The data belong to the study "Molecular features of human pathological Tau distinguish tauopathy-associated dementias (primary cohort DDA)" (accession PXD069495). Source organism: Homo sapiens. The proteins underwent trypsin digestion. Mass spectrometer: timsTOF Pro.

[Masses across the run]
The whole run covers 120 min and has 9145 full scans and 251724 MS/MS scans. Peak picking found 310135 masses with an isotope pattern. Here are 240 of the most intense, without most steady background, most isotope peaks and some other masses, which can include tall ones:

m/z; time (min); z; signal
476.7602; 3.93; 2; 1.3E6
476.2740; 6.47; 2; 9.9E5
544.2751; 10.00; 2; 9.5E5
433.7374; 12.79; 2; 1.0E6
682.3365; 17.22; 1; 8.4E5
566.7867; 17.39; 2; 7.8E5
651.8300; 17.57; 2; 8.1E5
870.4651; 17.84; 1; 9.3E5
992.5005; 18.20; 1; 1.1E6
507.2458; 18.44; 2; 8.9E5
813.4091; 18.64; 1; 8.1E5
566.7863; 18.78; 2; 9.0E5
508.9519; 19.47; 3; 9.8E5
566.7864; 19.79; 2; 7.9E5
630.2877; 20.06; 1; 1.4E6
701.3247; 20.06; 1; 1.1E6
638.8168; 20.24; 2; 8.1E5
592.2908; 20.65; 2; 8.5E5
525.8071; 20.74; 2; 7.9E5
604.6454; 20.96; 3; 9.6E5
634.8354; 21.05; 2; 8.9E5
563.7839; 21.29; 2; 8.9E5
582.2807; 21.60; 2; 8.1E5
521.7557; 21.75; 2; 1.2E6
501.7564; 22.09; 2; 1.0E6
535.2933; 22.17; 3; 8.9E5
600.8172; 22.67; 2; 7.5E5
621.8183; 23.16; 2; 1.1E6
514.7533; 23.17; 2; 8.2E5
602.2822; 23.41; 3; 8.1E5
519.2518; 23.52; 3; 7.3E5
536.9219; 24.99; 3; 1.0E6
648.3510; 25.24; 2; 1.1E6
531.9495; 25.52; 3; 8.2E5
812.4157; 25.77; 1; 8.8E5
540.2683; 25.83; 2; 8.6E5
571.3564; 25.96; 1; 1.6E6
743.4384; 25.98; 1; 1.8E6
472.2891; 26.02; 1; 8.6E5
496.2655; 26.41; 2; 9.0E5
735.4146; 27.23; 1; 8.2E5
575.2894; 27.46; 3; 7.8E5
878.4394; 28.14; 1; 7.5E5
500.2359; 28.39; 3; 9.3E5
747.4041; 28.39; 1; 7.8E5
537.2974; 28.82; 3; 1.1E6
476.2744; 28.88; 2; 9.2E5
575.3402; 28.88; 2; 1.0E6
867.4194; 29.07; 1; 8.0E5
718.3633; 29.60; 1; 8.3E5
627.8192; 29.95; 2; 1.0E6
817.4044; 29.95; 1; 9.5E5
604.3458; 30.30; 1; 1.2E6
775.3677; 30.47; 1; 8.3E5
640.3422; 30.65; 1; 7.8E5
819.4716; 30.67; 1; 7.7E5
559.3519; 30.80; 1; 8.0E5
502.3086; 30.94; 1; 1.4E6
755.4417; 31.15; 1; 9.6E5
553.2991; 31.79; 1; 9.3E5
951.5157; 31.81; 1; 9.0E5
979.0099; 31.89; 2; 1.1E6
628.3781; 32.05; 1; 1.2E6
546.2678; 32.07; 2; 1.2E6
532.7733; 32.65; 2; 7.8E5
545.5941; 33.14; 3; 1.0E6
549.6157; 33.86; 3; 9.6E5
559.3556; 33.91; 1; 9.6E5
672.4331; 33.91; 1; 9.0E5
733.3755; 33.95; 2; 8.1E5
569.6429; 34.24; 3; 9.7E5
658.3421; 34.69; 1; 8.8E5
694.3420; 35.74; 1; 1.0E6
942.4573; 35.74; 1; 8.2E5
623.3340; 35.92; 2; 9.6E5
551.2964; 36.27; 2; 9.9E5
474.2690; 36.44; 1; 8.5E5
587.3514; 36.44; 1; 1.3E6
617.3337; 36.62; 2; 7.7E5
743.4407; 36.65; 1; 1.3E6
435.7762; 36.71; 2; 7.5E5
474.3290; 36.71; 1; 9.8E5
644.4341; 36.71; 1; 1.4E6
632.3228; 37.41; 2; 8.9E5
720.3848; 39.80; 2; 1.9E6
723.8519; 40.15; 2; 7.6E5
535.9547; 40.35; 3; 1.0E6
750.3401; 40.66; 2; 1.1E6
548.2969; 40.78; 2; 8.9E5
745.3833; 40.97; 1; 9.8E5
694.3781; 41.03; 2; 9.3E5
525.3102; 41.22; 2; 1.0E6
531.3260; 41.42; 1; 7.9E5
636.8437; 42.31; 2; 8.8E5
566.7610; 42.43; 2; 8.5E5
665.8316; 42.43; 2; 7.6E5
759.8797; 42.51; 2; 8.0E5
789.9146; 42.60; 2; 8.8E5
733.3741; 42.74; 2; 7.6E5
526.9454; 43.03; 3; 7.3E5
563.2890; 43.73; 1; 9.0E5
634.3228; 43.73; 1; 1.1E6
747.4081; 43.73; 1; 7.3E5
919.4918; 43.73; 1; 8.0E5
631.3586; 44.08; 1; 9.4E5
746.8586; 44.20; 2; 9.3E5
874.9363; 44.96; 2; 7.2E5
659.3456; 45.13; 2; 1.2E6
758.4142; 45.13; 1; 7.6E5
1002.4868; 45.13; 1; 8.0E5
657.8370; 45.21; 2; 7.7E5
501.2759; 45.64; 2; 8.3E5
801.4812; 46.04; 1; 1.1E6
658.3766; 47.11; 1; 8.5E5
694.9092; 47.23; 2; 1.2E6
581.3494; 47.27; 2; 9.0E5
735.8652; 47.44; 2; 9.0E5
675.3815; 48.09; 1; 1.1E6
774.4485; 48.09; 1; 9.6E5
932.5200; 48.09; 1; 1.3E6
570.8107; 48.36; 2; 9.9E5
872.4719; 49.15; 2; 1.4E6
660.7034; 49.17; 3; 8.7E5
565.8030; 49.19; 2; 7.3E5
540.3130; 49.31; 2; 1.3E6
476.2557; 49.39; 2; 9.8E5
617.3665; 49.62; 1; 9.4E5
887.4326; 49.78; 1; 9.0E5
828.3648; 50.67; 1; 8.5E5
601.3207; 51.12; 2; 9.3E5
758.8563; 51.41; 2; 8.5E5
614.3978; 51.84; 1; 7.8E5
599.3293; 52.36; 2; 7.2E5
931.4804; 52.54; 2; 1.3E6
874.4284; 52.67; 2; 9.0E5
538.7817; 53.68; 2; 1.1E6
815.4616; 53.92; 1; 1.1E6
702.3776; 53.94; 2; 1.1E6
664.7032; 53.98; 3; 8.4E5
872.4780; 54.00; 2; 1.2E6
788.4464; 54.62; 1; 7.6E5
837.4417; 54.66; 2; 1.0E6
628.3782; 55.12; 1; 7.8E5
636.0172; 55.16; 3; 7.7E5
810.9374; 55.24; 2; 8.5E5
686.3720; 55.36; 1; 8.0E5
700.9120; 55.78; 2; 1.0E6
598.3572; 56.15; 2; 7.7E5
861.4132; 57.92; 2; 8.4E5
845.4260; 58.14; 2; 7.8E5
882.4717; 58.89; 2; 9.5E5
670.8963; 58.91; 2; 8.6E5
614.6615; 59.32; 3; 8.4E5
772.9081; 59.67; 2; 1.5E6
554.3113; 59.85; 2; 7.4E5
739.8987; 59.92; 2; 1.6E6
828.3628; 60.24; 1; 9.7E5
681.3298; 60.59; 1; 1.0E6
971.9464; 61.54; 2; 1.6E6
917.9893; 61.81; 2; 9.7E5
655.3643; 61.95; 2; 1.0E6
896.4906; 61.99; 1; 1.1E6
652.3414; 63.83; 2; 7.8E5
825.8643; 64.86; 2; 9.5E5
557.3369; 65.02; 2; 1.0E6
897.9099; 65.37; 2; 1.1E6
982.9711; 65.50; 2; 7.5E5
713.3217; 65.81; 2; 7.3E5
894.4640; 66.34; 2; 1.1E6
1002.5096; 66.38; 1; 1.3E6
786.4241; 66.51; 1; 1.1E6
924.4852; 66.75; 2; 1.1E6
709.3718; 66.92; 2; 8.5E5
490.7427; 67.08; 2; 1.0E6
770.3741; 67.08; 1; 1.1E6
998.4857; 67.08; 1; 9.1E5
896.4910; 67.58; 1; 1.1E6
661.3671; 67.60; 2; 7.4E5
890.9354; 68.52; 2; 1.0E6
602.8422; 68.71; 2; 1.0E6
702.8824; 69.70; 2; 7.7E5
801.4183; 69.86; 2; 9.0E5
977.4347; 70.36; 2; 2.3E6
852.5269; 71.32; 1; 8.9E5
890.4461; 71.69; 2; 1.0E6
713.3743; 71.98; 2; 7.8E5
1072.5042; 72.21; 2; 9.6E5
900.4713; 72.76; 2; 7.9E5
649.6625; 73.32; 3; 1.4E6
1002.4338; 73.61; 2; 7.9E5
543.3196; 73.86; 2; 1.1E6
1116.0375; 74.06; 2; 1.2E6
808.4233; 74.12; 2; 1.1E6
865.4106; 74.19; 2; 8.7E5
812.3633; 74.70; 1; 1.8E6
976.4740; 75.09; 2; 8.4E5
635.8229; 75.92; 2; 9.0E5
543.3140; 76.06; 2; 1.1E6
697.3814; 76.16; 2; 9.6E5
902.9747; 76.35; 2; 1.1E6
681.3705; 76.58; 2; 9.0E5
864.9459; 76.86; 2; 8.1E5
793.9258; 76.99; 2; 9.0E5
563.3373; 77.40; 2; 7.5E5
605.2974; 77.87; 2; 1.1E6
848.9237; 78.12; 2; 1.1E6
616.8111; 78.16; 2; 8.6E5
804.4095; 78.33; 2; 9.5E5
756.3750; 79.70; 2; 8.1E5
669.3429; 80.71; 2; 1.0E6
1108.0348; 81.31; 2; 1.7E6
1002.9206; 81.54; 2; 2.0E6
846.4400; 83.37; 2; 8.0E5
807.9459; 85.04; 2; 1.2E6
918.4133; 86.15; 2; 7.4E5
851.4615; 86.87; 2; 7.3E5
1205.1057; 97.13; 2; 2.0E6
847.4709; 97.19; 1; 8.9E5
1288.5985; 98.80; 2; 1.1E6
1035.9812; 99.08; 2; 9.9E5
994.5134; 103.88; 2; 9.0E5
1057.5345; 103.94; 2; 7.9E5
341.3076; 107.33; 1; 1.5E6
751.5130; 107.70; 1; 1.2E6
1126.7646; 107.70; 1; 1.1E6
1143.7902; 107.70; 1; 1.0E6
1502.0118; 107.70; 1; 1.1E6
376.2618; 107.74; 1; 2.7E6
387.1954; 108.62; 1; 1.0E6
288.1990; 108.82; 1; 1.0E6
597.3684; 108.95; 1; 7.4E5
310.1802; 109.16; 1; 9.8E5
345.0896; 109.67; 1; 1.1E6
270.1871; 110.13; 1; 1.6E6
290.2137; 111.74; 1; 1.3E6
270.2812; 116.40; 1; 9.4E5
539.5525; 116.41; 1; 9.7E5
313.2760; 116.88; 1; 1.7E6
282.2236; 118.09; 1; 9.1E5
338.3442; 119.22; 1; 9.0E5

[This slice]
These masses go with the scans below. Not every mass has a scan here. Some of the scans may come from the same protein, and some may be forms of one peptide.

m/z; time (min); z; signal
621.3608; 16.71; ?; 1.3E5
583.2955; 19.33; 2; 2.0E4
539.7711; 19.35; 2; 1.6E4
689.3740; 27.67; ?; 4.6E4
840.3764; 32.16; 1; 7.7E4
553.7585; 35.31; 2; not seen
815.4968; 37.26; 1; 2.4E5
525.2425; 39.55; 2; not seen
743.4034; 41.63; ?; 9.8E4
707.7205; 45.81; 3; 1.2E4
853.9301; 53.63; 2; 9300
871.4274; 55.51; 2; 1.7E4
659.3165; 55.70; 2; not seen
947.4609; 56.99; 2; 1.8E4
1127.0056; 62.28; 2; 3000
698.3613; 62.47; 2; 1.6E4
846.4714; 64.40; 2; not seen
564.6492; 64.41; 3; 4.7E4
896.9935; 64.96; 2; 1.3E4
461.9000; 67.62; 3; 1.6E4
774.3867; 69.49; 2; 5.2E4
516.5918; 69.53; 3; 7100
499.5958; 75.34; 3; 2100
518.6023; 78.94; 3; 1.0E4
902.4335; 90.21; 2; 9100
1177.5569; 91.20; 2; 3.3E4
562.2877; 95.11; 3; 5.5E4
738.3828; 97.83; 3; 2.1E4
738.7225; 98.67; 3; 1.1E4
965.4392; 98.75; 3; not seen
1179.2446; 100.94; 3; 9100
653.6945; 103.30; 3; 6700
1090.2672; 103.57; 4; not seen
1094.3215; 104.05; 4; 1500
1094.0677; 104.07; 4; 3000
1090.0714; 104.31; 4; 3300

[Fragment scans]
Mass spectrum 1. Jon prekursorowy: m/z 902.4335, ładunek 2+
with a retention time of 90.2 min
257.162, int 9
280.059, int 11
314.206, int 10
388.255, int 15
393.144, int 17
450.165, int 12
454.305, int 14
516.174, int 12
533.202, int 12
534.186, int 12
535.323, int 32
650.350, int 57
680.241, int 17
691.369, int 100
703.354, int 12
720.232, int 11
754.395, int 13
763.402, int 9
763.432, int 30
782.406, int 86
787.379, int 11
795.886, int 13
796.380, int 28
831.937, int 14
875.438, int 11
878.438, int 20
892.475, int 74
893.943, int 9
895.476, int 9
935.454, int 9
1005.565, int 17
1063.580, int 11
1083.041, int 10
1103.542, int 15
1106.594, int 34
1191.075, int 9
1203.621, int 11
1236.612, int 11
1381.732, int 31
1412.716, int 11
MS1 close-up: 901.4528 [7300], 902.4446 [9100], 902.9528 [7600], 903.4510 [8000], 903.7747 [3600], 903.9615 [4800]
Assignment: QC(triox)IGTM(ox)TIEIDFLQK (prob. 0.90)
Source protein: Vesicle-fusing ATPase (NSF, P46459)
Annotated peaks:
257.162 → y2-H2O
280.059 → b2
388.255 → y3
393.144 → b3
450.165 → b4
533.202 → b5-H2O
534.186 → b5-NH3
535.323 → y4
650.350 → y5
680.241 → b6-H2O
754.395 → y13-NH3 2+
763.432 → y6
892.475 → y7
1005.565 → y8
1236.612 → y10-NH3

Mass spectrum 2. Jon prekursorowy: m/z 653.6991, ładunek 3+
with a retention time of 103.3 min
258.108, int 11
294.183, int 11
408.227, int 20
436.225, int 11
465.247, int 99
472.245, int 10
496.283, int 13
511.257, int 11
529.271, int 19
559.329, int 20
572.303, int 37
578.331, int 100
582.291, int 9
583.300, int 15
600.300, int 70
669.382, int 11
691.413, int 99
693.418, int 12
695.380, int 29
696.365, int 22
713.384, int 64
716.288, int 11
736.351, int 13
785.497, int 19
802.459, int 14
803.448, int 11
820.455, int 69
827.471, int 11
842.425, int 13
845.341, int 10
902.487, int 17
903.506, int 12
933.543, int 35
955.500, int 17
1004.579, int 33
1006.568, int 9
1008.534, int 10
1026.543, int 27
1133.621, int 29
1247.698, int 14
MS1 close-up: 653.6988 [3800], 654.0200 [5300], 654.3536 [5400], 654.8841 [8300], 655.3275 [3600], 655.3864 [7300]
Assignment: IATGEQLLEALELLGNFK (prob. 0.99)
Source protein: Vesicle-fusing ATPase (NSF, P46459)
Annotated peaks:
258.108 → int EQ
294.183 → y2
408.227 → y3
465.247 → y4
472.245 → b5
572.303 → a6
578.331 → y5
582.291 → b6-H2O
600.300 → b6
691.413 → y6
695.380 → b7-H2O
696.365 → b7-NH3
713.384 → b7
802.459 → y7-H2O
820.455 → y7
933.543 → y8
955.500 → b9
1004.579 → y9
1008.534 → b10-H2O
1026.543 → b10
1133.621 → y10

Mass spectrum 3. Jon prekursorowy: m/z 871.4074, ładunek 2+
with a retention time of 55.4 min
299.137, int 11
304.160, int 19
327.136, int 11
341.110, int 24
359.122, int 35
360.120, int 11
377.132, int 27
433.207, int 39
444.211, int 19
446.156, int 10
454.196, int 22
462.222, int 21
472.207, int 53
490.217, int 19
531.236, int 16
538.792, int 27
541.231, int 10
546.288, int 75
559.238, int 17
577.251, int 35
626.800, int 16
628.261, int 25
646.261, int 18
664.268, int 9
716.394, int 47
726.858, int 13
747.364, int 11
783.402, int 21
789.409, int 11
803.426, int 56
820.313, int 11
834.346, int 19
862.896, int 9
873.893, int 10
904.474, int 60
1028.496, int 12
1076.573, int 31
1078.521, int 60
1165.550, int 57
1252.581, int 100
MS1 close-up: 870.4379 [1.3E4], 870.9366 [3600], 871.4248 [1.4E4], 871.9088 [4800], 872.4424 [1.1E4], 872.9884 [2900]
Assignment: DSSSLSSC(pam)TSGILEER (prob. 0.99)
Source protein: Cdc42 effector protein 4 (CDC42EP4, Q9H3Q1)
Annotated peaks:
304.160 → y2
359.122 → b4-H2O
377.132 → b4
433.207 → y3
462.222 → a5
472.207 → b5-H2O
490.217 → b5
546.288 → y4
559.238 → b6-H2O
577.251 → b6
626.800 → y11 2+
646.261 → b7-H2O
664.268 → b7
716.394 → y6
726.858 → y13 2+
803.426 → y7
820.313 → b8-H2O
862.896 → prec-NH3 2+
904.474 → y8
1078.521 → y9
1165.550 → y10
1252.581 → y11

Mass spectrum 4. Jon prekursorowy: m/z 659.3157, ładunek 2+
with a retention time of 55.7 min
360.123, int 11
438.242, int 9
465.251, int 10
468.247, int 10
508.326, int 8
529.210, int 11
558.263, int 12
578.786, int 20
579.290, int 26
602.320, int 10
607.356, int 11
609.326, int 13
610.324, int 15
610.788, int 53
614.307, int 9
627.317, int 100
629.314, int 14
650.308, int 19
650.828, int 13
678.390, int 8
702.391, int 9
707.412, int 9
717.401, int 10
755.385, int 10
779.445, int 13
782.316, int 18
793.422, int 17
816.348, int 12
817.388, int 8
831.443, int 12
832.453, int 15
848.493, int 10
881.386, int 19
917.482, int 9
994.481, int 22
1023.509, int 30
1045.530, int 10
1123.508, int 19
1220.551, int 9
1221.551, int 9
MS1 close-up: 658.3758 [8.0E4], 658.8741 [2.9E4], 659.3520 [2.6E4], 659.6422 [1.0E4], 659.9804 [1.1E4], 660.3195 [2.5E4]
Assignment: PPEIVEQM(ox)GC(pam)K (prob. 0.99)
Source protein: Vesicle-fusing ATPase (NSF, P46459)
Annotated peaks:
578.786 → y10-CH4SO 2+
579.290 → y10-CH4SO 2+ isotope
610.788 → y10 2+
627.317 → prec-CH4SO 2+
650.308 → prec-H2O 2+
782.316 → y6
793.422 → b7
817.388 → y7-CH4SO
881.386 → y7
994.481 → y8
1123.508 → y9
1220.551 → y10
1221.551 → y10 isotope

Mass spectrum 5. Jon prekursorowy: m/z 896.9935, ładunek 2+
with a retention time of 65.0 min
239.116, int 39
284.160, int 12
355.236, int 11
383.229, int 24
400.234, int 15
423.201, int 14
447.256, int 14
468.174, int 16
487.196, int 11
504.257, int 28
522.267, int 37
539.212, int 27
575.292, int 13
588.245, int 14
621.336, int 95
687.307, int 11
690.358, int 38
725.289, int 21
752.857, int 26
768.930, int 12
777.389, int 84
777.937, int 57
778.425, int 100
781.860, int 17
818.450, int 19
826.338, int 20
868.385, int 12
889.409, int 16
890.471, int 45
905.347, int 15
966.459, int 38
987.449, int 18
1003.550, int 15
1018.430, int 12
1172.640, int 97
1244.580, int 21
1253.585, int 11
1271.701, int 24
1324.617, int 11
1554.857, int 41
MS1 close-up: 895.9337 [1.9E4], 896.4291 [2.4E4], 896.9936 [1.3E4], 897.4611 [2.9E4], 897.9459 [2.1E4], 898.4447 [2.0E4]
Assignment: THPSVVPGSIAFSLPQR (prob. 0.90)
Source protein: Vesicle-fusing ATPase (NSF, P46459)
Annotated peaks:
239.116 → b2
284.160 → int PSV
383.229 → int PSVV
400.234 → y3
423.201 → b4
504.257 → b5-H2O
522.267 → b5
621.336 → b6
768.930 → y15-H2O 2+
777.937 → y15 2+
818.450 → y7
1172.640 → y11
1271.701 → y12
1554.857 → y15
Likely interfering peptide: AKYPDYEVTWANDGY (2+), giving y4 468.174, y5 539.212, y6 725.289, y7 826.338, b8 966.459, b10 1253.585, b11 1324.617

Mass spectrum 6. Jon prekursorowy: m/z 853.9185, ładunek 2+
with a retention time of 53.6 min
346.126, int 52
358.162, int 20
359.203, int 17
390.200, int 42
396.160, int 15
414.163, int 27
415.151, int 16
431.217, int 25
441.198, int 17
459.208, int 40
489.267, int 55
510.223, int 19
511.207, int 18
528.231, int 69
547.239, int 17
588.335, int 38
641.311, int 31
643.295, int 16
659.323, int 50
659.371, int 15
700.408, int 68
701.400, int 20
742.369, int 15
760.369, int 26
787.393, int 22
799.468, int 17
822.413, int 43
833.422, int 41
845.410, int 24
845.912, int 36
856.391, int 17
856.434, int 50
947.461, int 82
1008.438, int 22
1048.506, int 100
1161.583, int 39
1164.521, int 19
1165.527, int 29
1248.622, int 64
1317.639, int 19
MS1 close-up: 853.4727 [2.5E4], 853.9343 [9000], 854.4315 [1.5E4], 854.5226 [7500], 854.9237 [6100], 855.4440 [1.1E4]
Assignment: TDELSLTNC(pam)AVVNEK (prob. 0.99)
Source protein: Vesicle-fusing ATPase (NSF, P46459)
Annotated peaks:
346.126 → b3
358.162 → int DEL
390.200 → y3
441.198 → b4-H2O
459.208 → b4
489.267 → y4
528.231 → b5-H2O
588.335 → y5
641.311 → b6-H2O
659.323 → b6
659.371 → y6
742.369 → b7-H2O
760.369 → b7
833.422 → y7
845.410 → prec-NH3 2+
845.912 → prec-NH3 2+ isotope
947.461 → y8
1048.506 → y9
1161.583 → y10
1248.622 → y11
1317.639 → b12

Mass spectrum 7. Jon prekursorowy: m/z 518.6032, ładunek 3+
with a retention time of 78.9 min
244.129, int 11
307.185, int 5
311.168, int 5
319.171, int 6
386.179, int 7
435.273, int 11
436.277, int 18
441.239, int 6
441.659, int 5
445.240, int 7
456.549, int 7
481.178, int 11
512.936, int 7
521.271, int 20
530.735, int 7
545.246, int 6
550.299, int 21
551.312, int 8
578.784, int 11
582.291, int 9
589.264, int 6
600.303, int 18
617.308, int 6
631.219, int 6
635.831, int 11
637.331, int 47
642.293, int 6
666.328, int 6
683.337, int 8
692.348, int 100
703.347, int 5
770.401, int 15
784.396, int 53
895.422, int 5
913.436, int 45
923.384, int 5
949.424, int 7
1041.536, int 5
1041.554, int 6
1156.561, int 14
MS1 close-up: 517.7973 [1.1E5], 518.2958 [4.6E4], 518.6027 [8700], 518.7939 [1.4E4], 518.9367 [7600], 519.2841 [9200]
Assignment: GIGGLDKEFSDIFR (prob. 0.99)
Source protein: Vesicle-fusing ATPase (NSF, P46459)
Annotated peaks:
244.129 → int DK
319.171 → y5 2+
435.273 → y3
521.271 → y8 2+
550.299 → y4
578.784 → y9 2+
637.331 → y5
683.337 → y12-H2O 2+
692.348 → y12 2+
770.401 → b8
784.396 → y6
895.422 → y7-H2O
913.436 → y7
1041.536 → y8
1156.561 → y9

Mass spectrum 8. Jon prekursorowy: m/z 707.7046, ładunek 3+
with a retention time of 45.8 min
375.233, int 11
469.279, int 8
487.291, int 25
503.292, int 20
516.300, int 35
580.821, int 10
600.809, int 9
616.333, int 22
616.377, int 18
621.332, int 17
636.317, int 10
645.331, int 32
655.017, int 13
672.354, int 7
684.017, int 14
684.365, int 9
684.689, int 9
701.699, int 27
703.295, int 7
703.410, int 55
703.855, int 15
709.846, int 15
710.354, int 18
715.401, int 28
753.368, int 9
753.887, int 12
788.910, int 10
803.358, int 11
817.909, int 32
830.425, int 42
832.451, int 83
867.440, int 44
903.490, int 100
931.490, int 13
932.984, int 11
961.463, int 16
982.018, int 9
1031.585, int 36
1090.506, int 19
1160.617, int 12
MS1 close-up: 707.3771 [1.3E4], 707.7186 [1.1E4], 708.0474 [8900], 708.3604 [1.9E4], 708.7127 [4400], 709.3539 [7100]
Assignment: ASTKVEVDMEKAESLQVTR (prob. 0.99)
Source protein: Vesicle-fusing ATPase (NSF, P46459)
Annotated peaks:
375.233 → y3
469.279 → b5-H2O
487.291 → b5
503.292 → y4
516.300 → y9 2+
580.821 → y10 2+
600.809 → b11-H2O 2+
616.333 → b6
616.377 → y5
621.332 → y16 3+
636.317 → b12-H2O 2+
645.331 → b12 2+
684.017 → y18 3+
701.699 → prec-H2O 3+
703.410 → y6
703.855 → y12 2+
709.846 → b13 2+
710.354 → b13 2+ isotope
715.401 → b7
753.368 → b14 2+
817.909 → y14 2+
830.425 → b8
832.451 → y7
867.440 → y15 2+
903.490 → y8
931.490 → y16 2+
961.463 → b9
982.018 → y17 2+
1031.585 → y9
1090.506 → b10
1160.617 → y10

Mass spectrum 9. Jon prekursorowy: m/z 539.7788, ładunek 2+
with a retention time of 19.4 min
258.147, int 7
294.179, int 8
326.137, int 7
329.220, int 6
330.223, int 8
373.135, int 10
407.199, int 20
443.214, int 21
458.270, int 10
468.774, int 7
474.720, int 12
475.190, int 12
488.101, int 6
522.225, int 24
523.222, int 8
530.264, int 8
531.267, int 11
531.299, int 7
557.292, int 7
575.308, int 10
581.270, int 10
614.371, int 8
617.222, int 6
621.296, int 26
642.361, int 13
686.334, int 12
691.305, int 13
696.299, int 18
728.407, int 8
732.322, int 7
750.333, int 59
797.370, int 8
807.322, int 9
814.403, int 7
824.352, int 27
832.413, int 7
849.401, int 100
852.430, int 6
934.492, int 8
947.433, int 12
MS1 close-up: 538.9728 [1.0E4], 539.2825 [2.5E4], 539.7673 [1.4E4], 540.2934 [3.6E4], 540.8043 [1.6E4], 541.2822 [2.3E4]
Assignment: TKVEVDMEK (prob. 0.99)
Source protein: Vesicle-fusing ATPase (NSF, P46459)
Annotated peaks:
258.147 → y2-H2O
329.220 → b3
407.199 → y3
443.214 → int VEVD
475.190 → int EVDM
522.225 → y4
531.267 → prec-NH3 2+
621.296 → y5
732.322 → y6-H2O
750.333 → y6
849.401 → y7

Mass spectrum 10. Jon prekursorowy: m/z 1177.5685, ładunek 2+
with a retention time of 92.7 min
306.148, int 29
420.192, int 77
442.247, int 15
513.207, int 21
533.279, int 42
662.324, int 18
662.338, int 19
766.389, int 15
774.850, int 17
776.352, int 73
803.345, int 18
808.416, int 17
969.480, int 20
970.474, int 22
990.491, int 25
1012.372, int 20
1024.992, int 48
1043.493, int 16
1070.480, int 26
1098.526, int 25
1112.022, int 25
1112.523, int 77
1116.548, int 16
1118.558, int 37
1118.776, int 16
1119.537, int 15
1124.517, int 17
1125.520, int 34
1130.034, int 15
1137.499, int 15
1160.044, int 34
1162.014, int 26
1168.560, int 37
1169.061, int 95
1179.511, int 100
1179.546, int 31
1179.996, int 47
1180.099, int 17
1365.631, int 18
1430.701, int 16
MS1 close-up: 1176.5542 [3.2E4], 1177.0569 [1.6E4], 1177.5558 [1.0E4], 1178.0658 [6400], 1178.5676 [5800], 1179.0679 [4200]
Assignment: EENVGLHQTLDQTLNELNC(pam)I (prob. 0.90)
Source protein: Tropomyosin alpha-4 chain (TPM4, P67936)
Annotated peaks:
306.148 → y2
420.192 → y3
533.279 → y4
662.324 → y5
776.352 → y6
990.491 → y8
1024.992 → b18 2+
1112.022 → b19 2+
1118.558 → y9
1168.560 → prec-H2O 2+
1169.061 → prec-NH3 2+
1430.701 → y12-NH3

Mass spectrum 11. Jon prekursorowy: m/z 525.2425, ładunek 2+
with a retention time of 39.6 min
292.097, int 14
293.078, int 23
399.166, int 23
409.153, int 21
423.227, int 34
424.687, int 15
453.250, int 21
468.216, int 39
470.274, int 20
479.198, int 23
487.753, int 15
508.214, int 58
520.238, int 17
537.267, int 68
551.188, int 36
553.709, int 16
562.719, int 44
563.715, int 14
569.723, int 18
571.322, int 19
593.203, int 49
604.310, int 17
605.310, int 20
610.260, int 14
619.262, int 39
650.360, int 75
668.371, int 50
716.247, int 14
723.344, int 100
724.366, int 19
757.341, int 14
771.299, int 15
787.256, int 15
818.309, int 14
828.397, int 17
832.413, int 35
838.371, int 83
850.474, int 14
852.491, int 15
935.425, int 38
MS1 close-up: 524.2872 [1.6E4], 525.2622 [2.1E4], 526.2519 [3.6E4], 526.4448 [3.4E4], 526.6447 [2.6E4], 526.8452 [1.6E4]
Assignment: NPDWNFEK (prob. 0.99)
Source protein: Vesicle-fusing ATPase (NSF, P46459)
Annotated peaks:
399.166 → int PDW
423.227 → y3
468.216 → y7 2+
520.238 → y4-NH3
537.267 → y4
723.344 → y5
838.371 → y6
935.425 → y7

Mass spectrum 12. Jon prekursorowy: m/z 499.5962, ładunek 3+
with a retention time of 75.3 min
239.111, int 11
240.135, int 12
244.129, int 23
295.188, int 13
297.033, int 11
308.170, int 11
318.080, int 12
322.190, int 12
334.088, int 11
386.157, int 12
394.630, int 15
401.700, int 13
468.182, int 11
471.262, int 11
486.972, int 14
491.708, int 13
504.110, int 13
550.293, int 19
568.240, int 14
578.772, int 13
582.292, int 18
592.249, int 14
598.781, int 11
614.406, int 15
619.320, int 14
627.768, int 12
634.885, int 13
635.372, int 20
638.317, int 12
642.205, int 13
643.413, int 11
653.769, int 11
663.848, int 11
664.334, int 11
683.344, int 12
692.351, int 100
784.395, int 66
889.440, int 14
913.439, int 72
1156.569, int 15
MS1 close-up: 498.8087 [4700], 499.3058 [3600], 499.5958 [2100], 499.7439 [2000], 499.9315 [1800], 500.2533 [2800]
Compared with scan 7, the neutral mass is about 57.02 Da lighter. The peaks in common include that scan's y4, y6, y7, y9 and y12 2+.
Assignment: IGGLDKEFSDIFR (prob. 0.99)
Source protein: Vesicle-fusing ATPase (NSF, P46459)
Annotated peaks:
244.129 → int DK
322.190 → y2
550.293 → y4
619.320 → y5-H2O
663.848 → y11 2+
683.344 → y12-H2O 2+
692.351 → y12 2+
784.395 → y6
913.439 → y7
1156.569 → y9

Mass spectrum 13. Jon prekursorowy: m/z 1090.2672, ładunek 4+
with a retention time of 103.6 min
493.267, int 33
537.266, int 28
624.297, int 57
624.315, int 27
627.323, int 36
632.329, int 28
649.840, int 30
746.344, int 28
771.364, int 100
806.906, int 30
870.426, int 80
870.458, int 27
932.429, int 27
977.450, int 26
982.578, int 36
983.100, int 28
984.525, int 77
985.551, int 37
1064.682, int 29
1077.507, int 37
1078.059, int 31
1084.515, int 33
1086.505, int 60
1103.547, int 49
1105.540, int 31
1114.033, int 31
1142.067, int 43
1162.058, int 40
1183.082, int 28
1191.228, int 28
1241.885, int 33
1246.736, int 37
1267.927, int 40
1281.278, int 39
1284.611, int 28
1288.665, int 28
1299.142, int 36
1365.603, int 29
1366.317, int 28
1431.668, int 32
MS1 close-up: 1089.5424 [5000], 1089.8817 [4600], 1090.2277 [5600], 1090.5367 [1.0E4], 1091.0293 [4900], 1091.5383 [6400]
Assignment: SIDSNPYDTDKMAAEFIQQFNNQAFSVGQQLVFSFNEK (prob. 0.60)
Source protein: Vesicle-fusing ATPase (NSF, P46459), if the peptide is right
Annotated peaks:
537.266 → y4
624.297 → y5
771.364 → y6
806.906 → y14-NH3 2+
870.426 → y7
1281.278 → y33 3+

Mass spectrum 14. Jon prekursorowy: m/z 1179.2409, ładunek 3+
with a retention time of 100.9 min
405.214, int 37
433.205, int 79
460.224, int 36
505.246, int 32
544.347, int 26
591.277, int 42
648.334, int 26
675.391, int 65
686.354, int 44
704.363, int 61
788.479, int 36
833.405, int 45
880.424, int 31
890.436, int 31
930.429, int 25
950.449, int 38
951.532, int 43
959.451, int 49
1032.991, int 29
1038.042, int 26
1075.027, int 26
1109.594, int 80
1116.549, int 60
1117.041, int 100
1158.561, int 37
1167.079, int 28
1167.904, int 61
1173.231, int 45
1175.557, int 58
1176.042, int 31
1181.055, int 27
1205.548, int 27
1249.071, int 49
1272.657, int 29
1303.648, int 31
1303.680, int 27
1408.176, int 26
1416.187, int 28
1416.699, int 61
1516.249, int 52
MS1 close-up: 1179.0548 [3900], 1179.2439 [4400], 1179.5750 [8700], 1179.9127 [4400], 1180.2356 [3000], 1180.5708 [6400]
Assignment: GDFLASLENDIKPAFGTNQEDYASYIMNGIIK isolated at M+1 (prob. 0.50); alternatively GDFLASLENDIKPAFGTN(deam)QEDYASYIMNGIIK (prob. 0.30); alternatively GDFLASLENDIKPAFGTNQ(deam)EDYASYIMNGIIK (prob. 0.10)
Source protein: Vesicle-fusing ATPase (NSF, P46459)
Annotated peaks (first sequence):
405.214 → a4
433.205 → b4
544.347 → y5
591.277 → b6
675.391 → y6
686.354 → b7-H2O
704.363 → b7
788.479 → y7
833.405 → b8
880.424 → b17-NH3 2+
930.429 → y16 2+
950.449 → y17-NH3 2+
951.532 → y8
1109.594 → y10
1116.549 → y20 2+
1173.231 → prec-NH3 3+
1175.557 → b11
1249.071 → b23 2+
1272.657 → y11
1303.648 → b12
1416.187 → y25 2+
1416.699 → y25 2+ isotope
1516.249 → y27 2+

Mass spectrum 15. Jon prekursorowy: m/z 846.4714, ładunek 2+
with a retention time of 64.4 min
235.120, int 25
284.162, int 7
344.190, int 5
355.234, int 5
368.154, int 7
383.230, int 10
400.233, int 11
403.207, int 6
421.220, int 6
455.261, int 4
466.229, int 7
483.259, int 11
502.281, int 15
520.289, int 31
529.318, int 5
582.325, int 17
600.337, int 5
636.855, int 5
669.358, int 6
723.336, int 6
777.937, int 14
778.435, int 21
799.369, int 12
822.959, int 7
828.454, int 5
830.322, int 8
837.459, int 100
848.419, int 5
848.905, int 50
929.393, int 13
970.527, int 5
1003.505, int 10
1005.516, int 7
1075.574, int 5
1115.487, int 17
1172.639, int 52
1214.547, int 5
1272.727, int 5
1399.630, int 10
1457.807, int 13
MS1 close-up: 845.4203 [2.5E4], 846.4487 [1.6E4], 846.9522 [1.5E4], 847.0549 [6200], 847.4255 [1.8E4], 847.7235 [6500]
Compared with scan 5, this peptide measures about 101.04 Da lighter. Recurring here: scan 5's y3, y11 and y15 2+. Shifted by that mass: that scan's b5 to 421.220 (b4 here), b6 to 520.289 (b5 here).
Assignment: HPSVVPGSIAFSLPQR (prob. 0.90)
Source protein: Vesicle-fusing ATPase (NSF, P46459)
Annotated peaks:
235.120 → b2
284.162 → int PSV
383.230 → int PSVV
400.233 → y3
403.207 → b4-H2O
421.220 → b4
502.281 → b5-H2O
520.289 → b5
582.325 → y5-H2O
600.337 → y5
777.937 → y15 2+
778.435 → y15 2+ isotope
837.459 → prec-H2O 2+
1075.574 → y10
1172.639 → y11
1457.807 → y14

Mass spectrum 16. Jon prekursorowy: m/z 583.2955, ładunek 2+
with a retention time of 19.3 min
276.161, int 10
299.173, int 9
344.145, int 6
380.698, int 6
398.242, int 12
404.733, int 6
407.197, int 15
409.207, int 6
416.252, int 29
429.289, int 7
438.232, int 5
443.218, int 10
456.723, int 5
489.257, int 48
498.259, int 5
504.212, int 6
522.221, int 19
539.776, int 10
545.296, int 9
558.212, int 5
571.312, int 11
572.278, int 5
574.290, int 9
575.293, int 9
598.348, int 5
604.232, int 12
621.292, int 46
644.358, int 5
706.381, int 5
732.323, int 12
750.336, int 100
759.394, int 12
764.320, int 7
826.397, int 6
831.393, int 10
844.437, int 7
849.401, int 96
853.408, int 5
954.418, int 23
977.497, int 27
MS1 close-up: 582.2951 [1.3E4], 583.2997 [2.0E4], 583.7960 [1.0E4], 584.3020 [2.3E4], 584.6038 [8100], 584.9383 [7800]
Relative to scan 9, this peptide measures about 87.03 Da heavier. The peaks in common include that scan's y3, y4, y5, y6 and y7. Shifted by that mass: scan 9's b3 to 416.252 (b4 here).
Assignment: STKVEVDMEK (prob. 0.99)
Source protein: Vesicle-fusing ATPase (NSF, P46459)
Annotated peaks:
299.173 → b3-H2O
344.145 → int EVD
398.242 → b4-H2O
407.197 → y3
416.252 → b4
443.218 → int VEVD
489.257 → y8 2+
504.212 → y4-H2O
522.221 → y4
539.776 → y9 2+
545.296 → b5
574.290 → prec-H2O 2+
621.292 → y5
644.358 → b6
732.323 → y6-H2O
750.336 → y6
759.394 → b7
831.393 → y7-H2O
849.401 → y7
977.497 → y8

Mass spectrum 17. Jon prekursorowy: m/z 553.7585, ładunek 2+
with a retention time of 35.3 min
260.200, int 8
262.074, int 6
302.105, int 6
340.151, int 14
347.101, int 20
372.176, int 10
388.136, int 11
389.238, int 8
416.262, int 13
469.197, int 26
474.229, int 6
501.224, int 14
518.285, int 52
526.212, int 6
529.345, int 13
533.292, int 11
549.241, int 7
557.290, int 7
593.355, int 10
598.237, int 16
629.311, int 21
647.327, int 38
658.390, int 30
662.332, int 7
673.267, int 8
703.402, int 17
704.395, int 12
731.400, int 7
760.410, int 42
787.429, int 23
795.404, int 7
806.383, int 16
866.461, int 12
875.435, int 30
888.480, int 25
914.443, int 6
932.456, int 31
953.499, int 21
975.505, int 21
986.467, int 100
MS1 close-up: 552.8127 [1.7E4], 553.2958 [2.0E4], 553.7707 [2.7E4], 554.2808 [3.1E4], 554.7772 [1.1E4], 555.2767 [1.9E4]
Assignment: C(pam)GDLEEELK (prob. 0.99)
Source protein: Tropomyosin alpha-4 chain (TPM4, P67936) (or a close relative)
Annotated peaks:
260.200 → y2
347.101 → b3
372.176 → int LEE
388.136 → int EEE
389.238 → y3
518.285 → y4
629.311 → y5-H2O
647.327 → y5
760.410 → y6
875.435 → y7
914.443 → y8-H2O
932.456 → y8
Likely interfering peptide: GPSYGLSAEVK (2+), giving y5 533.292, y7 703.402, y8 866.461, y9 953.499

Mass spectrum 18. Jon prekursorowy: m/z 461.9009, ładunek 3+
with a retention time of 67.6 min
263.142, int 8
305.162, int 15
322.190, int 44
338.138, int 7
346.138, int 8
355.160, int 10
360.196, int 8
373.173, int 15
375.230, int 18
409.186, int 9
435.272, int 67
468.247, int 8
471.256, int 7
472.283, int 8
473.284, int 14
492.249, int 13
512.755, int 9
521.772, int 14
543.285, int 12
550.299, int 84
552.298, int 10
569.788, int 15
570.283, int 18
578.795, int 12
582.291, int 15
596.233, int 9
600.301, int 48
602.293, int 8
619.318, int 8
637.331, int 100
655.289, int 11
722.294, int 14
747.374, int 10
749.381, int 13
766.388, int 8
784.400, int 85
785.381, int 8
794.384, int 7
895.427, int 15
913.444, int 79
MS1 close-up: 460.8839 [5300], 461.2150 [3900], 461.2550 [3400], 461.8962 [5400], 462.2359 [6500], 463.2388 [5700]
Against scan 12, the neutral mass is about 113.09 Da lighter. Shared peaks include that scan's y2, y4, y6 and y7.
Assignment: GGLDKEFSDIFR (prob. 0.99)
Source protein: Vesicle-fusing ATPase (NSF, P46459)
Annotated peaks:
305.162 → y2-NH3
322.190 → y2
355.160 → int DKE-H2O
373.173 → int DKE
409.186 → b8-NH3 2+
435.272 → y3
471.256 → b5
492.249 → int KEFS
512.755 → y8-NH3 2+
550.299 → y4
582.291 → b6-H2O
600.301 → b6
619.318 → y5-H2O
637.331 → y5
747.374 → b7
766.388 → y6-H2O
784.400 → y6
895.427 → y7-H2O
913.444 → y7

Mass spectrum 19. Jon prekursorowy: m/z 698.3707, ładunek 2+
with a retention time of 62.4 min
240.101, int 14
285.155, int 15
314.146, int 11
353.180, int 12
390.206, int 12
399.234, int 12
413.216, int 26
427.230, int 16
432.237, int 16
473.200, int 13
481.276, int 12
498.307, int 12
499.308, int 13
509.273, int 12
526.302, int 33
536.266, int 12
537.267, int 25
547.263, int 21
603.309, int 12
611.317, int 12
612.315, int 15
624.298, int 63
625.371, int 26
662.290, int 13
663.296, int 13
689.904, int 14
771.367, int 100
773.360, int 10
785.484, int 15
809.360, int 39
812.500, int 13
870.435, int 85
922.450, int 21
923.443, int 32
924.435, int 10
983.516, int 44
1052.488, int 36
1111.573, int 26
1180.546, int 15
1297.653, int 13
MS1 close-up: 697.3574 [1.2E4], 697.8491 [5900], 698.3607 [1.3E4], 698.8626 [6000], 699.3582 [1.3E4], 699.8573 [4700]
Assignment: VGQQLVFSFNEK (prob. 0.99)
Source protein: Vesicle-fusing ATPase (NSF, P46459)
Annotated peaks:
285.155 → b3
314.146 → int GQQ
413.216 → b4
427.230 → int GQQL
498.307 → a5
509.273 → b5-NH3
526.302 → b5
537.267 → y4
611.317 → y10-H2O 2+
624.298 → y5
625.371 → b6
771.367 → y6
870.435 → y7
983.516 → y8
1111.573 → y9

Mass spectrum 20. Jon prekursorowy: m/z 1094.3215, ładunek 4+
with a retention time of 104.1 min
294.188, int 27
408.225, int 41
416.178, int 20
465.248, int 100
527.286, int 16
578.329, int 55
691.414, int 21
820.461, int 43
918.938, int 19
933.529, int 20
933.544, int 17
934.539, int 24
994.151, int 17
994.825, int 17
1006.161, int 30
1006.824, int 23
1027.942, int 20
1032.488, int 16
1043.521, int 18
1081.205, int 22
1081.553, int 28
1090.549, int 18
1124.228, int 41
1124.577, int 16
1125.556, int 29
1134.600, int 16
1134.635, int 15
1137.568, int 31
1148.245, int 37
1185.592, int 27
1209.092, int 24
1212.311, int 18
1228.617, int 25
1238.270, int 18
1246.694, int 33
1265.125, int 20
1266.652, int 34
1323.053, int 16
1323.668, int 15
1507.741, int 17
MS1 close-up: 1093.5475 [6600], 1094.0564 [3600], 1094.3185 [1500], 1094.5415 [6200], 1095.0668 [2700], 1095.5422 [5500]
Assignment: KDVLQEM(ox)EMLNAFSTTIHVPNIATGEQLLEALELLGNFK isolated at M+1 (prob. 0.25); alternatively KDVLQEM(ox)EMLN(deam)AFSTTIHVPNIATGEQLLEALELLGNFK (prob. 0.10); alternatively KDVLQEMEM(ox)LNAFSTTIHVPN(deam)IATGEQLLEALELLGNFK (prob. 0.05); alternatively KDVLQEM(ox)EMLNAFSTTIHVPN(deam)IATGEQLLEALELLGNFK (prob. 0.05)
Source protein: Vesicle-fusing ATPase (NSF, P46459), if the peptide is right
Annotated peaks (first sequence):
408.225 → y3
416.178 → int TGEQ
465.248 → y4
578.329 → y5
691.414 → y6
820.461 → y7
918.938 → b16-H2O 2+
933.544 → y8
934.539 → y8 isotope
1246.694 → y11
1507.741 → b27 2+

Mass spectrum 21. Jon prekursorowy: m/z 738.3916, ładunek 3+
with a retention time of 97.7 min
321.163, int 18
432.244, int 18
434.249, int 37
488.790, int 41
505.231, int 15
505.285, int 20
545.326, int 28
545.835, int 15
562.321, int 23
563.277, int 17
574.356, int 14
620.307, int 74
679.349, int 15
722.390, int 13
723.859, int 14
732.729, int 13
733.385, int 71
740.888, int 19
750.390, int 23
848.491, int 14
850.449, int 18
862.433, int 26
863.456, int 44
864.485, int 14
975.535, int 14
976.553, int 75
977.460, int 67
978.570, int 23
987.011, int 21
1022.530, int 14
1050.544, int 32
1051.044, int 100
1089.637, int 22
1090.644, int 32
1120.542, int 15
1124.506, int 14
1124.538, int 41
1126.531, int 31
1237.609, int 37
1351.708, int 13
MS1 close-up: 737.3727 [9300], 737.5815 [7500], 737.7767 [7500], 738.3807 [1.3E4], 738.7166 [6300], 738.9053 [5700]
Assignment: LGANSGLHIIIFDEIDAIC(pam)K (prob. 0.99)
Source protein: Vesicle-fusing ATPase (NSF, P46459)
Annotated peaks:
321.163 → y2
432.244 → b9 2+
434.249 → y3
488.790 → b10 2+
505.231 → int IFDE
505.285 → y4
545.326 → b11 2+
620.307 → y5
722.390 → a8
732.729 → prec-NH3 3+
733.385 → y6
740.888 → b14 2+
750.390 → b8
862.433 → y7
863.456 → b9
976.553 → b10
977.460 → y8
1050.544 → y19 2+
1089.637 → b11
1124.538 → y9
1237.609 → y10

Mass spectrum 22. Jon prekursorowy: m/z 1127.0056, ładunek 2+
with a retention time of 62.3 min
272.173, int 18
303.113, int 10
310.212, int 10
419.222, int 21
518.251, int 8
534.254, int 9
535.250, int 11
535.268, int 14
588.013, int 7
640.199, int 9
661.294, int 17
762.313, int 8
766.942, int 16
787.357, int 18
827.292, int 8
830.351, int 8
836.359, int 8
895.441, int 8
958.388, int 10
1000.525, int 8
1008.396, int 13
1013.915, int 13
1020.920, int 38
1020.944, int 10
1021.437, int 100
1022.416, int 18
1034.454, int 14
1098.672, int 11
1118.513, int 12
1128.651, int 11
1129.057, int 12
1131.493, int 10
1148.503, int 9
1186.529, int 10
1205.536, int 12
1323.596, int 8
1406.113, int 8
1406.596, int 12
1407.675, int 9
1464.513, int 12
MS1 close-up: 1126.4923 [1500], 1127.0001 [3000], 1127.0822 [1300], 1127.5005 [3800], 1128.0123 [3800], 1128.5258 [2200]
Assignment: VIPSFMC(pam)QAGDFTNHN(deam)GTGGK (prob. 0.80)
Source protein: Peptidyl-prolyl cis-trans isomerase F, mitochondrial (PPIF, P30405), if the peptide is right
Annotated peaks:
310.212 → b3
419.222 → y5
534.254 → y6
1020.920 → y19 2+
1118.513 → prec-NH3 2+
1148.503 → y11
1205.536 → y12

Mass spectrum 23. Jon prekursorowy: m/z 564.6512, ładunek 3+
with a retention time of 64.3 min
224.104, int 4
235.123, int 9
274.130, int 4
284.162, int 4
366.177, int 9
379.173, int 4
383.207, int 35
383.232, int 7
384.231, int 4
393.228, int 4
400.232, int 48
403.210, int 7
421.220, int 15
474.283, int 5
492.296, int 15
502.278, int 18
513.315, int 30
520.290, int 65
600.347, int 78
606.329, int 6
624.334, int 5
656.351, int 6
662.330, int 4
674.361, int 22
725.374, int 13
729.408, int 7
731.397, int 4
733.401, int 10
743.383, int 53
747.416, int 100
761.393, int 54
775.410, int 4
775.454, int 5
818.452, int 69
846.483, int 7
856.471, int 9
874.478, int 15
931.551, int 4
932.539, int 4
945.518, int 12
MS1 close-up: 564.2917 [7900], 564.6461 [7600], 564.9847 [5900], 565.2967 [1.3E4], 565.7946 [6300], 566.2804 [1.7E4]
The same neutral mass as scan 15, at another charge and at about the same time. Recurring here: scan 15's b2, b4, b5, y3 and y5.
Assignment: HPSVVPGSIAFSLPQR (prob. 0.99)
Source protein: Vesicle-fusing ATPase (NSF, P46459)
Annotated peaks:
235.123 → b2
284.162 → int PSV
383.207 → y3-NH3
383.232 → int PSVV
393.228 → a4
400.232 → y3
403.210 → b4-H2O
421.220 → b4
492.296 → a5
502.278 → b5-H2O
513.315 → y4
520.290 → b5
600.347 → y5
656.351 → b7-H2O
674.361 → b7
729.408 → y14 2+
733.401 → a8
743.383 → b8-H2O
747.416 → y6
761.393 → b8
818.452 → y7
846.483 → a9
856.471 → b9-H2O
874.478 → b9
945.518 → b10

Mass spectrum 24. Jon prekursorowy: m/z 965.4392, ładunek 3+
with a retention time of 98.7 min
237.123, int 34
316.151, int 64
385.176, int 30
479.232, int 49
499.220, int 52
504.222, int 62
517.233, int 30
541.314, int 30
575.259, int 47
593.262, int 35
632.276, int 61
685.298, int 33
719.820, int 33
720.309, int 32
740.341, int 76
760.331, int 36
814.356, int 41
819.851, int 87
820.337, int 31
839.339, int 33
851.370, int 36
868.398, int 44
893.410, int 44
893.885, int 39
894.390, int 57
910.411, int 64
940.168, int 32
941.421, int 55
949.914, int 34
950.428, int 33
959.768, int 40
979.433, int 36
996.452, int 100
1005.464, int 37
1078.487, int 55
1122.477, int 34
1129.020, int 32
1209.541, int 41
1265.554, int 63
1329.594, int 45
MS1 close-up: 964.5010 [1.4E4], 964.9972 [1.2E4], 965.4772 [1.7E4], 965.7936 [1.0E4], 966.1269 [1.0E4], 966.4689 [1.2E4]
Assignment: SIDSNPYDTDKMAAEFIQQFNNQAF (prob. 0.90)
Source protein: Vesicle-fusing ATPase (NSF, P46459)
Annotated peaks:
237.123 → y2
316.151 → b3
385.176 → b4-H2O
479.232 → y4
499.220 → b5-H2O
504.222 → int QFNN
517.233 → b5
593.262 → y5
719.820 → b13 2+
740.341 → y6
819.851 → b15 2+
851.370 → y7-NH3
868.398 → y7
941.421 → b17-NH3 2+
949.914 → b17 2+
959.768 → prec-NH3 3+
979.433 → y8-NH3
996.452 → y8
1265.554 → b22 2+
1329.594 → b23 2+

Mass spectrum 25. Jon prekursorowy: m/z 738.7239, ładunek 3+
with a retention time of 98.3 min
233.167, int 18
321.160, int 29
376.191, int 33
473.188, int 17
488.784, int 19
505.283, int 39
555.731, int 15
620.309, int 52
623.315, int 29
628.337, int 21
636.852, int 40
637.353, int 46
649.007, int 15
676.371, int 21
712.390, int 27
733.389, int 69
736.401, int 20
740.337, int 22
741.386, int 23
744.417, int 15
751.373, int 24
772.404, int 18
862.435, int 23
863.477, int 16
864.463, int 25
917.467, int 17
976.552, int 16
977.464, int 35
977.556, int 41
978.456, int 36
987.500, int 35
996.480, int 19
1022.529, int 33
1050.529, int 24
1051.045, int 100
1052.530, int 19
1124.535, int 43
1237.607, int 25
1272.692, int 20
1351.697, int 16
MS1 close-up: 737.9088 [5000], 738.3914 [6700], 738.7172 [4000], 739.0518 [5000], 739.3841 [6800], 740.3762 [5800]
Compared with scan 21, the neutral mass is about 1.00 Da heavier. Shared peaks include scan 21's y2, y4, y5, y6, y7, y8, y9 and y10. Moved by the same mass, divided by the ion's charge: that scan's b8 to 751.373, b9 to 864.463, b10 to 977.556, b14 2+ to 741.386, y19 2+ to 1051.045.
Assignment: LGAN(deam)SGLHIIIFDEIDAIC(pam)K (prob. 0.90)
Source protein: Vesicle-fusing ATPase (NSF, P46459)
Annotated peaks:
321.160 → y2
376.191 → b8 2+
473.188 → int DEID
505.283 → y4
620.309 → y5
733.389 → y6
741.386 → b14 2+
751.373 → b8
862.435 → y7
864.463 → b9
977.464 → y8
977.556 → b10
1022.529 → y18 2+
1051.045 → y19 2+
1124.535 → y9
1237.607 → y10

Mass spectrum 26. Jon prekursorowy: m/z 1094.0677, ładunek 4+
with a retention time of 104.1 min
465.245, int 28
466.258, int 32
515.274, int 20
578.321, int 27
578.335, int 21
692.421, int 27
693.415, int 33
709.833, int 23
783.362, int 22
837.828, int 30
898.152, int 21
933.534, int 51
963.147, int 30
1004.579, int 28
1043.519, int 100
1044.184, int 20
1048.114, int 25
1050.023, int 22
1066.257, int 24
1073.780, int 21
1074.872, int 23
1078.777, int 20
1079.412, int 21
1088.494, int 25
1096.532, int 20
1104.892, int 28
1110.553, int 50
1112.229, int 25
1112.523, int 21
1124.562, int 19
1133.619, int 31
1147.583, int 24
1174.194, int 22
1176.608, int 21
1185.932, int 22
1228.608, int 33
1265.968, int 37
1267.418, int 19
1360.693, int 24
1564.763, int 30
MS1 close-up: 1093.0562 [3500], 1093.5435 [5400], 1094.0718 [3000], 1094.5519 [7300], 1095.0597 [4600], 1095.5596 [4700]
Assignment: KDVLQEMEM(ox)LNAFSTTIHVPNIATGEQLLEALELLGNFK (prob. 0.35); alternatively KDVLQEM(ox)EMLNAFSTTIHVPNIATGEQLLEALELLGNFK (prob. 0.25)
These differ only in where the modification sits.
Source protein: Vesicle-fusing ATPase (NSF, P46459), if the peptide is right
Annotated peaks (first sequence):
465.245 → y4
578.335 → y5
709.833 → b12 2+
783.362 → b13 2+
933.534 → y8
1004.579 → y9
1133.619 → y10
1147.583 → b31 3+
1265.968 → b34 3+
1360.693 → b37 3+

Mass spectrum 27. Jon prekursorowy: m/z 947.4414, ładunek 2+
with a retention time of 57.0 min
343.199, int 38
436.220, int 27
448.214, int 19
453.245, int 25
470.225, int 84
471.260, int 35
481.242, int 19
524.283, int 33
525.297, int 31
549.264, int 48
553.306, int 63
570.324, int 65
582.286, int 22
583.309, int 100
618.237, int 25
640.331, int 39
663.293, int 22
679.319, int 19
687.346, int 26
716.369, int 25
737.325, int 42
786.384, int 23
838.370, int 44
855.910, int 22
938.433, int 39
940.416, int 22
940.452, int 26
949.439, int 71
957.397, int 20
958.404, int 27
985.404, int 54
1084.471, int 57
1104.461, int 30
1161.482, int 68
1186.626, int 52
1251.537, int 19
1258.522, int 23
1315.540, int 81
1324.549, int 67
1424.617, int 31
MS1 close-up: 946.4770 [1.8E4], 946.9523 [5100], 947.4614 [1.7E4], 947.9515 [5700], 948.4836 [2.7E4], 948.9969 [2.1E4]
Assignment: QITQVYGFYDEC(pam)QTK (prob. 0.99)
Source protein: Serine/threonine-protein phosphatase 6 catalytic subunit (PPP6C, O00743)
Annotated peaks:
343.199 → b3
453.245 → b4-H2O
471.260 → b4
553.306 → b5-NH3
570.324 → b5
679.319 → y5
716.369 → b6-NH3
938.433 → prec-H2O 2+
957.397 → y7
1104.461 → y8
1161.482 → y9
1324.549 → y10

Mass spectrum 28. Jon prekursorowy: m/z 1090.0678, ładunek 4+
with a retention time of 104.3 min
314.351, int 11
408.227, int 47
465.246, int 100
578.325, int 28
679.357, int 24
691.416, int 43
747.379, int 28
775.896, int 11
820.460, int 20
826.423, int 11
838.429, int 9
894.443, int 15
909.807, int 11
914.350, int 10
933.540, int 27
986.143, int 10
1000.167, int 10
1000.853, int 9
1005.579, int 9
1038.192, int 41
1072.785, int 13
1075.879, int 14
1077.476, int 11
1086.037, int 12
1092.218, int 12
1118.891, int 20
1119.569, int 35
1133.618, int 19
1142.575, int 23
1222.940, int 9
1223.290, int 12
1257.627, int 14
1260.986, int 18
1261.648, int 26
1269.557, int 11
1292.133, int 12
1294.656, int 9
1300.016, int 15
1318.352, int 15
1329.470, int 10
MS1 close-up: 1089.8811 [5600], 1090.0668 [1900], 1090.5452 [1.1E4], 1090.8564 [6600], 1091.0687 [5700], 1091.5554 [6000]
Against scan 2, this peptide measures about 2398.17 Da heavier. The peaks in common include that scan's y3, y4, y5, y6, y7, y8 and y10.
Assignment: KDVLQEMEMLNAFSTTIHVPNIATGEQLLEALELLGNFK (prob. 0.60)
Source protein: Vesicle-fusing ATPase (NSF, P46459), if the peptide is right
Annotated peaks:
408.227 → y3
465.246 → y4
578.325 → y5
691.416 → y6
820.460 → y7
826.423 → b7-H2O
933.540 → y8
1000.167 → b27 3+
1086.037 → b19-NH3 2+
1133.618 → y10
1222.940 → b33 3+
1292.133 → b23 2+

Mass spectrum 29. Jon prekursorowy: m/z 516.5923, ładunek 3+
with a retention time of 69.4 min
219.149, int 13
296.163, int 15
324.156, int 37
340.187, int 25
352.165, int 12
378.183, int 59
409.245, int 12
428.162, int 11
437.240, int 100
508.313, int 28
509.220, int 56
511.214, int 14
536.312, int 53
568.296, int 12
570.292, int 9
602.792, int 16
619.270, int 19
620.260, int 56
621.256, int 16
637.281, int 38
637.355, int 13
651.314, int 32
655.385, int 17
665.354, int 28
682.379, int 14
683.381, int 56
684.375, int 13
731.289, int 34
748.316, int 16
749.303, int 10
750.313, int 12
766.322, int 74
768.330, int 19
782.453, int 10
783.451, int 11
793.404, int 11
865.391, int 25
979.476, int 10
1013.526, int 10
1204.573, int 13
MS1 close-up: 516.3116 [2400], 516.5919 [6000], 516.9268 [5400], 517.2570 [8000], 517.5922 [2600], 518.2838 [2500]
Assignment: VFPPEIVEQMGC(pam)K (prob. 0.99)
Source protein: Vesicle-fusing ATPase (NSF, P46459)
Annotated peaks:
219.149 → a2
324.156 → int PPE
340.187 → int PEI
378.183 → y3
437.240 → int PPEI
509.220 → y4
536.312 → int PPEIV
568.296 → int PEIVE
570.292 → b5
602.792 → y10 2+
620.260 → y5-NH3
637.281 → y5
651.314 → y11 2+
655.385 → a6
665.354 → b6-H2O
683.381 → b6
748.316 → y6-H2O
749.303 → y6-NH3
766.322 → y6
782.453 → b7
865.391 → y7
1204.573 → y10

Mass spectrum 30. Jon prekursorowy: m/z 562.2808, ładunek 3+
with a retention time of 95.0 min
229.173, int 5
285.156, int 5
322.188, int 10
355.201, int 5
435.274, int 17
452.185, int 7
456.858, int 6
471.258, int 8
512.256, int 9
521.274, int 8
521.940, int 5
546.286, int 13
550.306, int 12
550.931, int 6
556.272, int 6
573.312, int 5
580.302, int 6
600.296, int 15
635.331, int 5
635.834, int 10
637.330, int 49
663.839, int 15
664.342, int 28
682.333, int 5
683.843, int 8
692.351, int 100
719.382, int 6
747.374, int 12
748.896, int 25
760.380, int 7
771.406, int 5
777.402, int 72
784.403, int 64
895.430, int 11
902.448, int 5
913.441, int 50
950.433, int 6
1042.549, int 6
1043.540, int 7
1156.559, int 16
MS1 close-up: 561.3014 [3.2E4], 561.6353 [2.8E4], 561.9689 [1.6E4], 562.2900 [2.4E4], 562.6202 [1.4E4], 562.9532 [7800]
Against scan 7, this peptide measures about 131.03 Da heavier. Recurring here: that scan's y3, y4, y5, y6, y7, y8 2+, y9 and y12 2+.
Assignment: MGIGGLDKEFSDIFR (prob. 0.99)
Source protein: Vesicle-fusing ATPase (NSF, P46459)
Annotated peaks:
285.156 → int GIGG
322.188 → y2
435.274 → y3
521.274 → y8 2+
550.306 → y4
556.272 → prec-H2O 3+
635.331 → y10 2+
637.330 → y5
663.839 → y11 2+
682.333 → b13 2+
683.843 → y12-NH3 2+
692.351 → y12 2+
748.896 → y13 2+
777.402 → y14 2+
784.403 → y6
895.430 → y7-H2O
913.441 → y7
1156.559 → y9

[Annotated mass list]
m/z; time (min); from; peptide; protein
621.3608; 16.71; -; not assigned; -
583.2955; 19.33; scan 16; STKVEVDMEK; NSF
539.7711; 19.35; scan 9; TKVEVDMEK; NSF
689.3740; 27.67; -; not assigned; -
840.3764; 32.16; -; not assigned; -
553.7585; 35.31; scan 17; C(pam)GDLEEELK; TPM4 (or a close relative)
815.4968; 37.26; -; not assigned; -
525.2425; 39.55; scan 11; NPDWNFEK; NSF
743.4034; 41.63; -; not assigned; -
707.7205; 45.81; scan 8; ASTKVEVDMEKAESLQVTR; NSF
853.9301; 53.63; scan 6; TDELSLTNC(pam)AVVNEK; NSF
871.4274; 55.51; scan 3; DSSSLSSC(pam)TSGILEER; CDC42EP4
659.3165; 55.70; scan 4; PPEIVEQM(ox)GC(pam)K; NSF
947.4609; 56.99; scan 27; QITQVYGFYDEC(pam)QTK; PPP6C
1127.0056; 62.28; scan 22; VIPSFMC(pam)QAGDFTNHN(deam)GTGGK (uncertain); PPIF, if the peptide is right
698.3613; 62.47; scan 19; VGQQLVFSFNEK; NSF
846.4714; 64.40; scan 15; HPSVVPGSIAFSLPQR; NSF
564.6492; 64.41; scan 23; HPSVVPGSIAFSLPQR; NSF
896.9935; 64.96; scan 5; THPSVVPGSIAFSLPQR; NSF
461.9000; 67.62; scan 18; GGLDKEFSDIFR; NSF
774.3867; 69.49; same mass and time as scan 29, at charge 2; VFPPEIVEQMGC(pam)K; NSF
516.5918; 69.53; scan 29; VFPPEIVEQMGC(pam)K; NSF
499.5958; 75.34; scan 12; IGGLDKEFSDIFR; NSF
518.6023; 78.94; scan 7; GIGGLDKEFSDIFR; NSF
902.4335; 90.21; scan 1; QC(triox)IGTM(ox)TIEIDFLQK; NSF
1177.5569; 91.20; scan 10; EENVGLHQTLDQTLNELNC(pam)I; TPM4
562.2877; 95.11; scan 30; MGIGGLDKEFSDIFR; NSF
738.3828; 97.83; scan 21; LGANSGLHIIIFDEIDAIC(pam)K; NSF
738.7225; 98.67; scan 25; LGAN(deam)SGLHIIIFDEIDAIC(pam)K; NSF
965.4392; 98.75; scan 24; SIDSNPYDTDKMAAEFIQQFNNQAF; NSF
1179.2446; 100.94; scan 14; GDFLASLENDIKPAFGTNQEDYASYIMNGIIK isolated at M+1 (modification uncertain); NSF
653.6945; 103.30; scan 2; IATGEQLLEALELLGNFK; NSF
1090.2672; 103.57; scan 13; SIDSNPYDTDKMAAEFIQQFNNQAFSVGQQLVFSFNEK (uncertain); NSF, if the peptide is right
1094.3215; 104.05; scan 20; KDVLQEM(ox)EMLNAFSTTIHVPNIATGEQLLEALELLGNFK isolated at M+1 (only a guess); NSF, if the peptide is right
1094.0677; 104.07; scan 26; KDVLQEMEM(ox)LNAFSTTIHVPNIATGEQLLEALELLGNFK (only a guess); NSF, if the peptide is right
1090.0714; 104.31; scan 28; KDVLQEMEMLNAFSTTIHVPNIATGEQLLEALELLGNFK (uncertain); NSF, if the peptide is right

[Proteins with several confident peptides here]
- Scans 1, 2, 4, 5, 6, 7, 8, 9, 11, 12, 14, 15, 16, 18, 19, 21, 23, 24, 25, 29 and 30: 19 peptides of Vesicle-fusing ATPase (NSF, P46459). These scans cover residues 13-27, 51-67, 90-104, 106-130, 132-143, 210-232, 239-251, 316-335, 459-509 and 670-687 of its 744 residues. Scans 13, 20, 26 and 28 may belong here too.
- Scans 10 and 17: 2 peptides of Tropomyosin alpha-4 chain (TPM4, P67936). These scans cover residues 154-162 and 229-248 of its 248 residues. 1 of the peptides could also come from a close relative.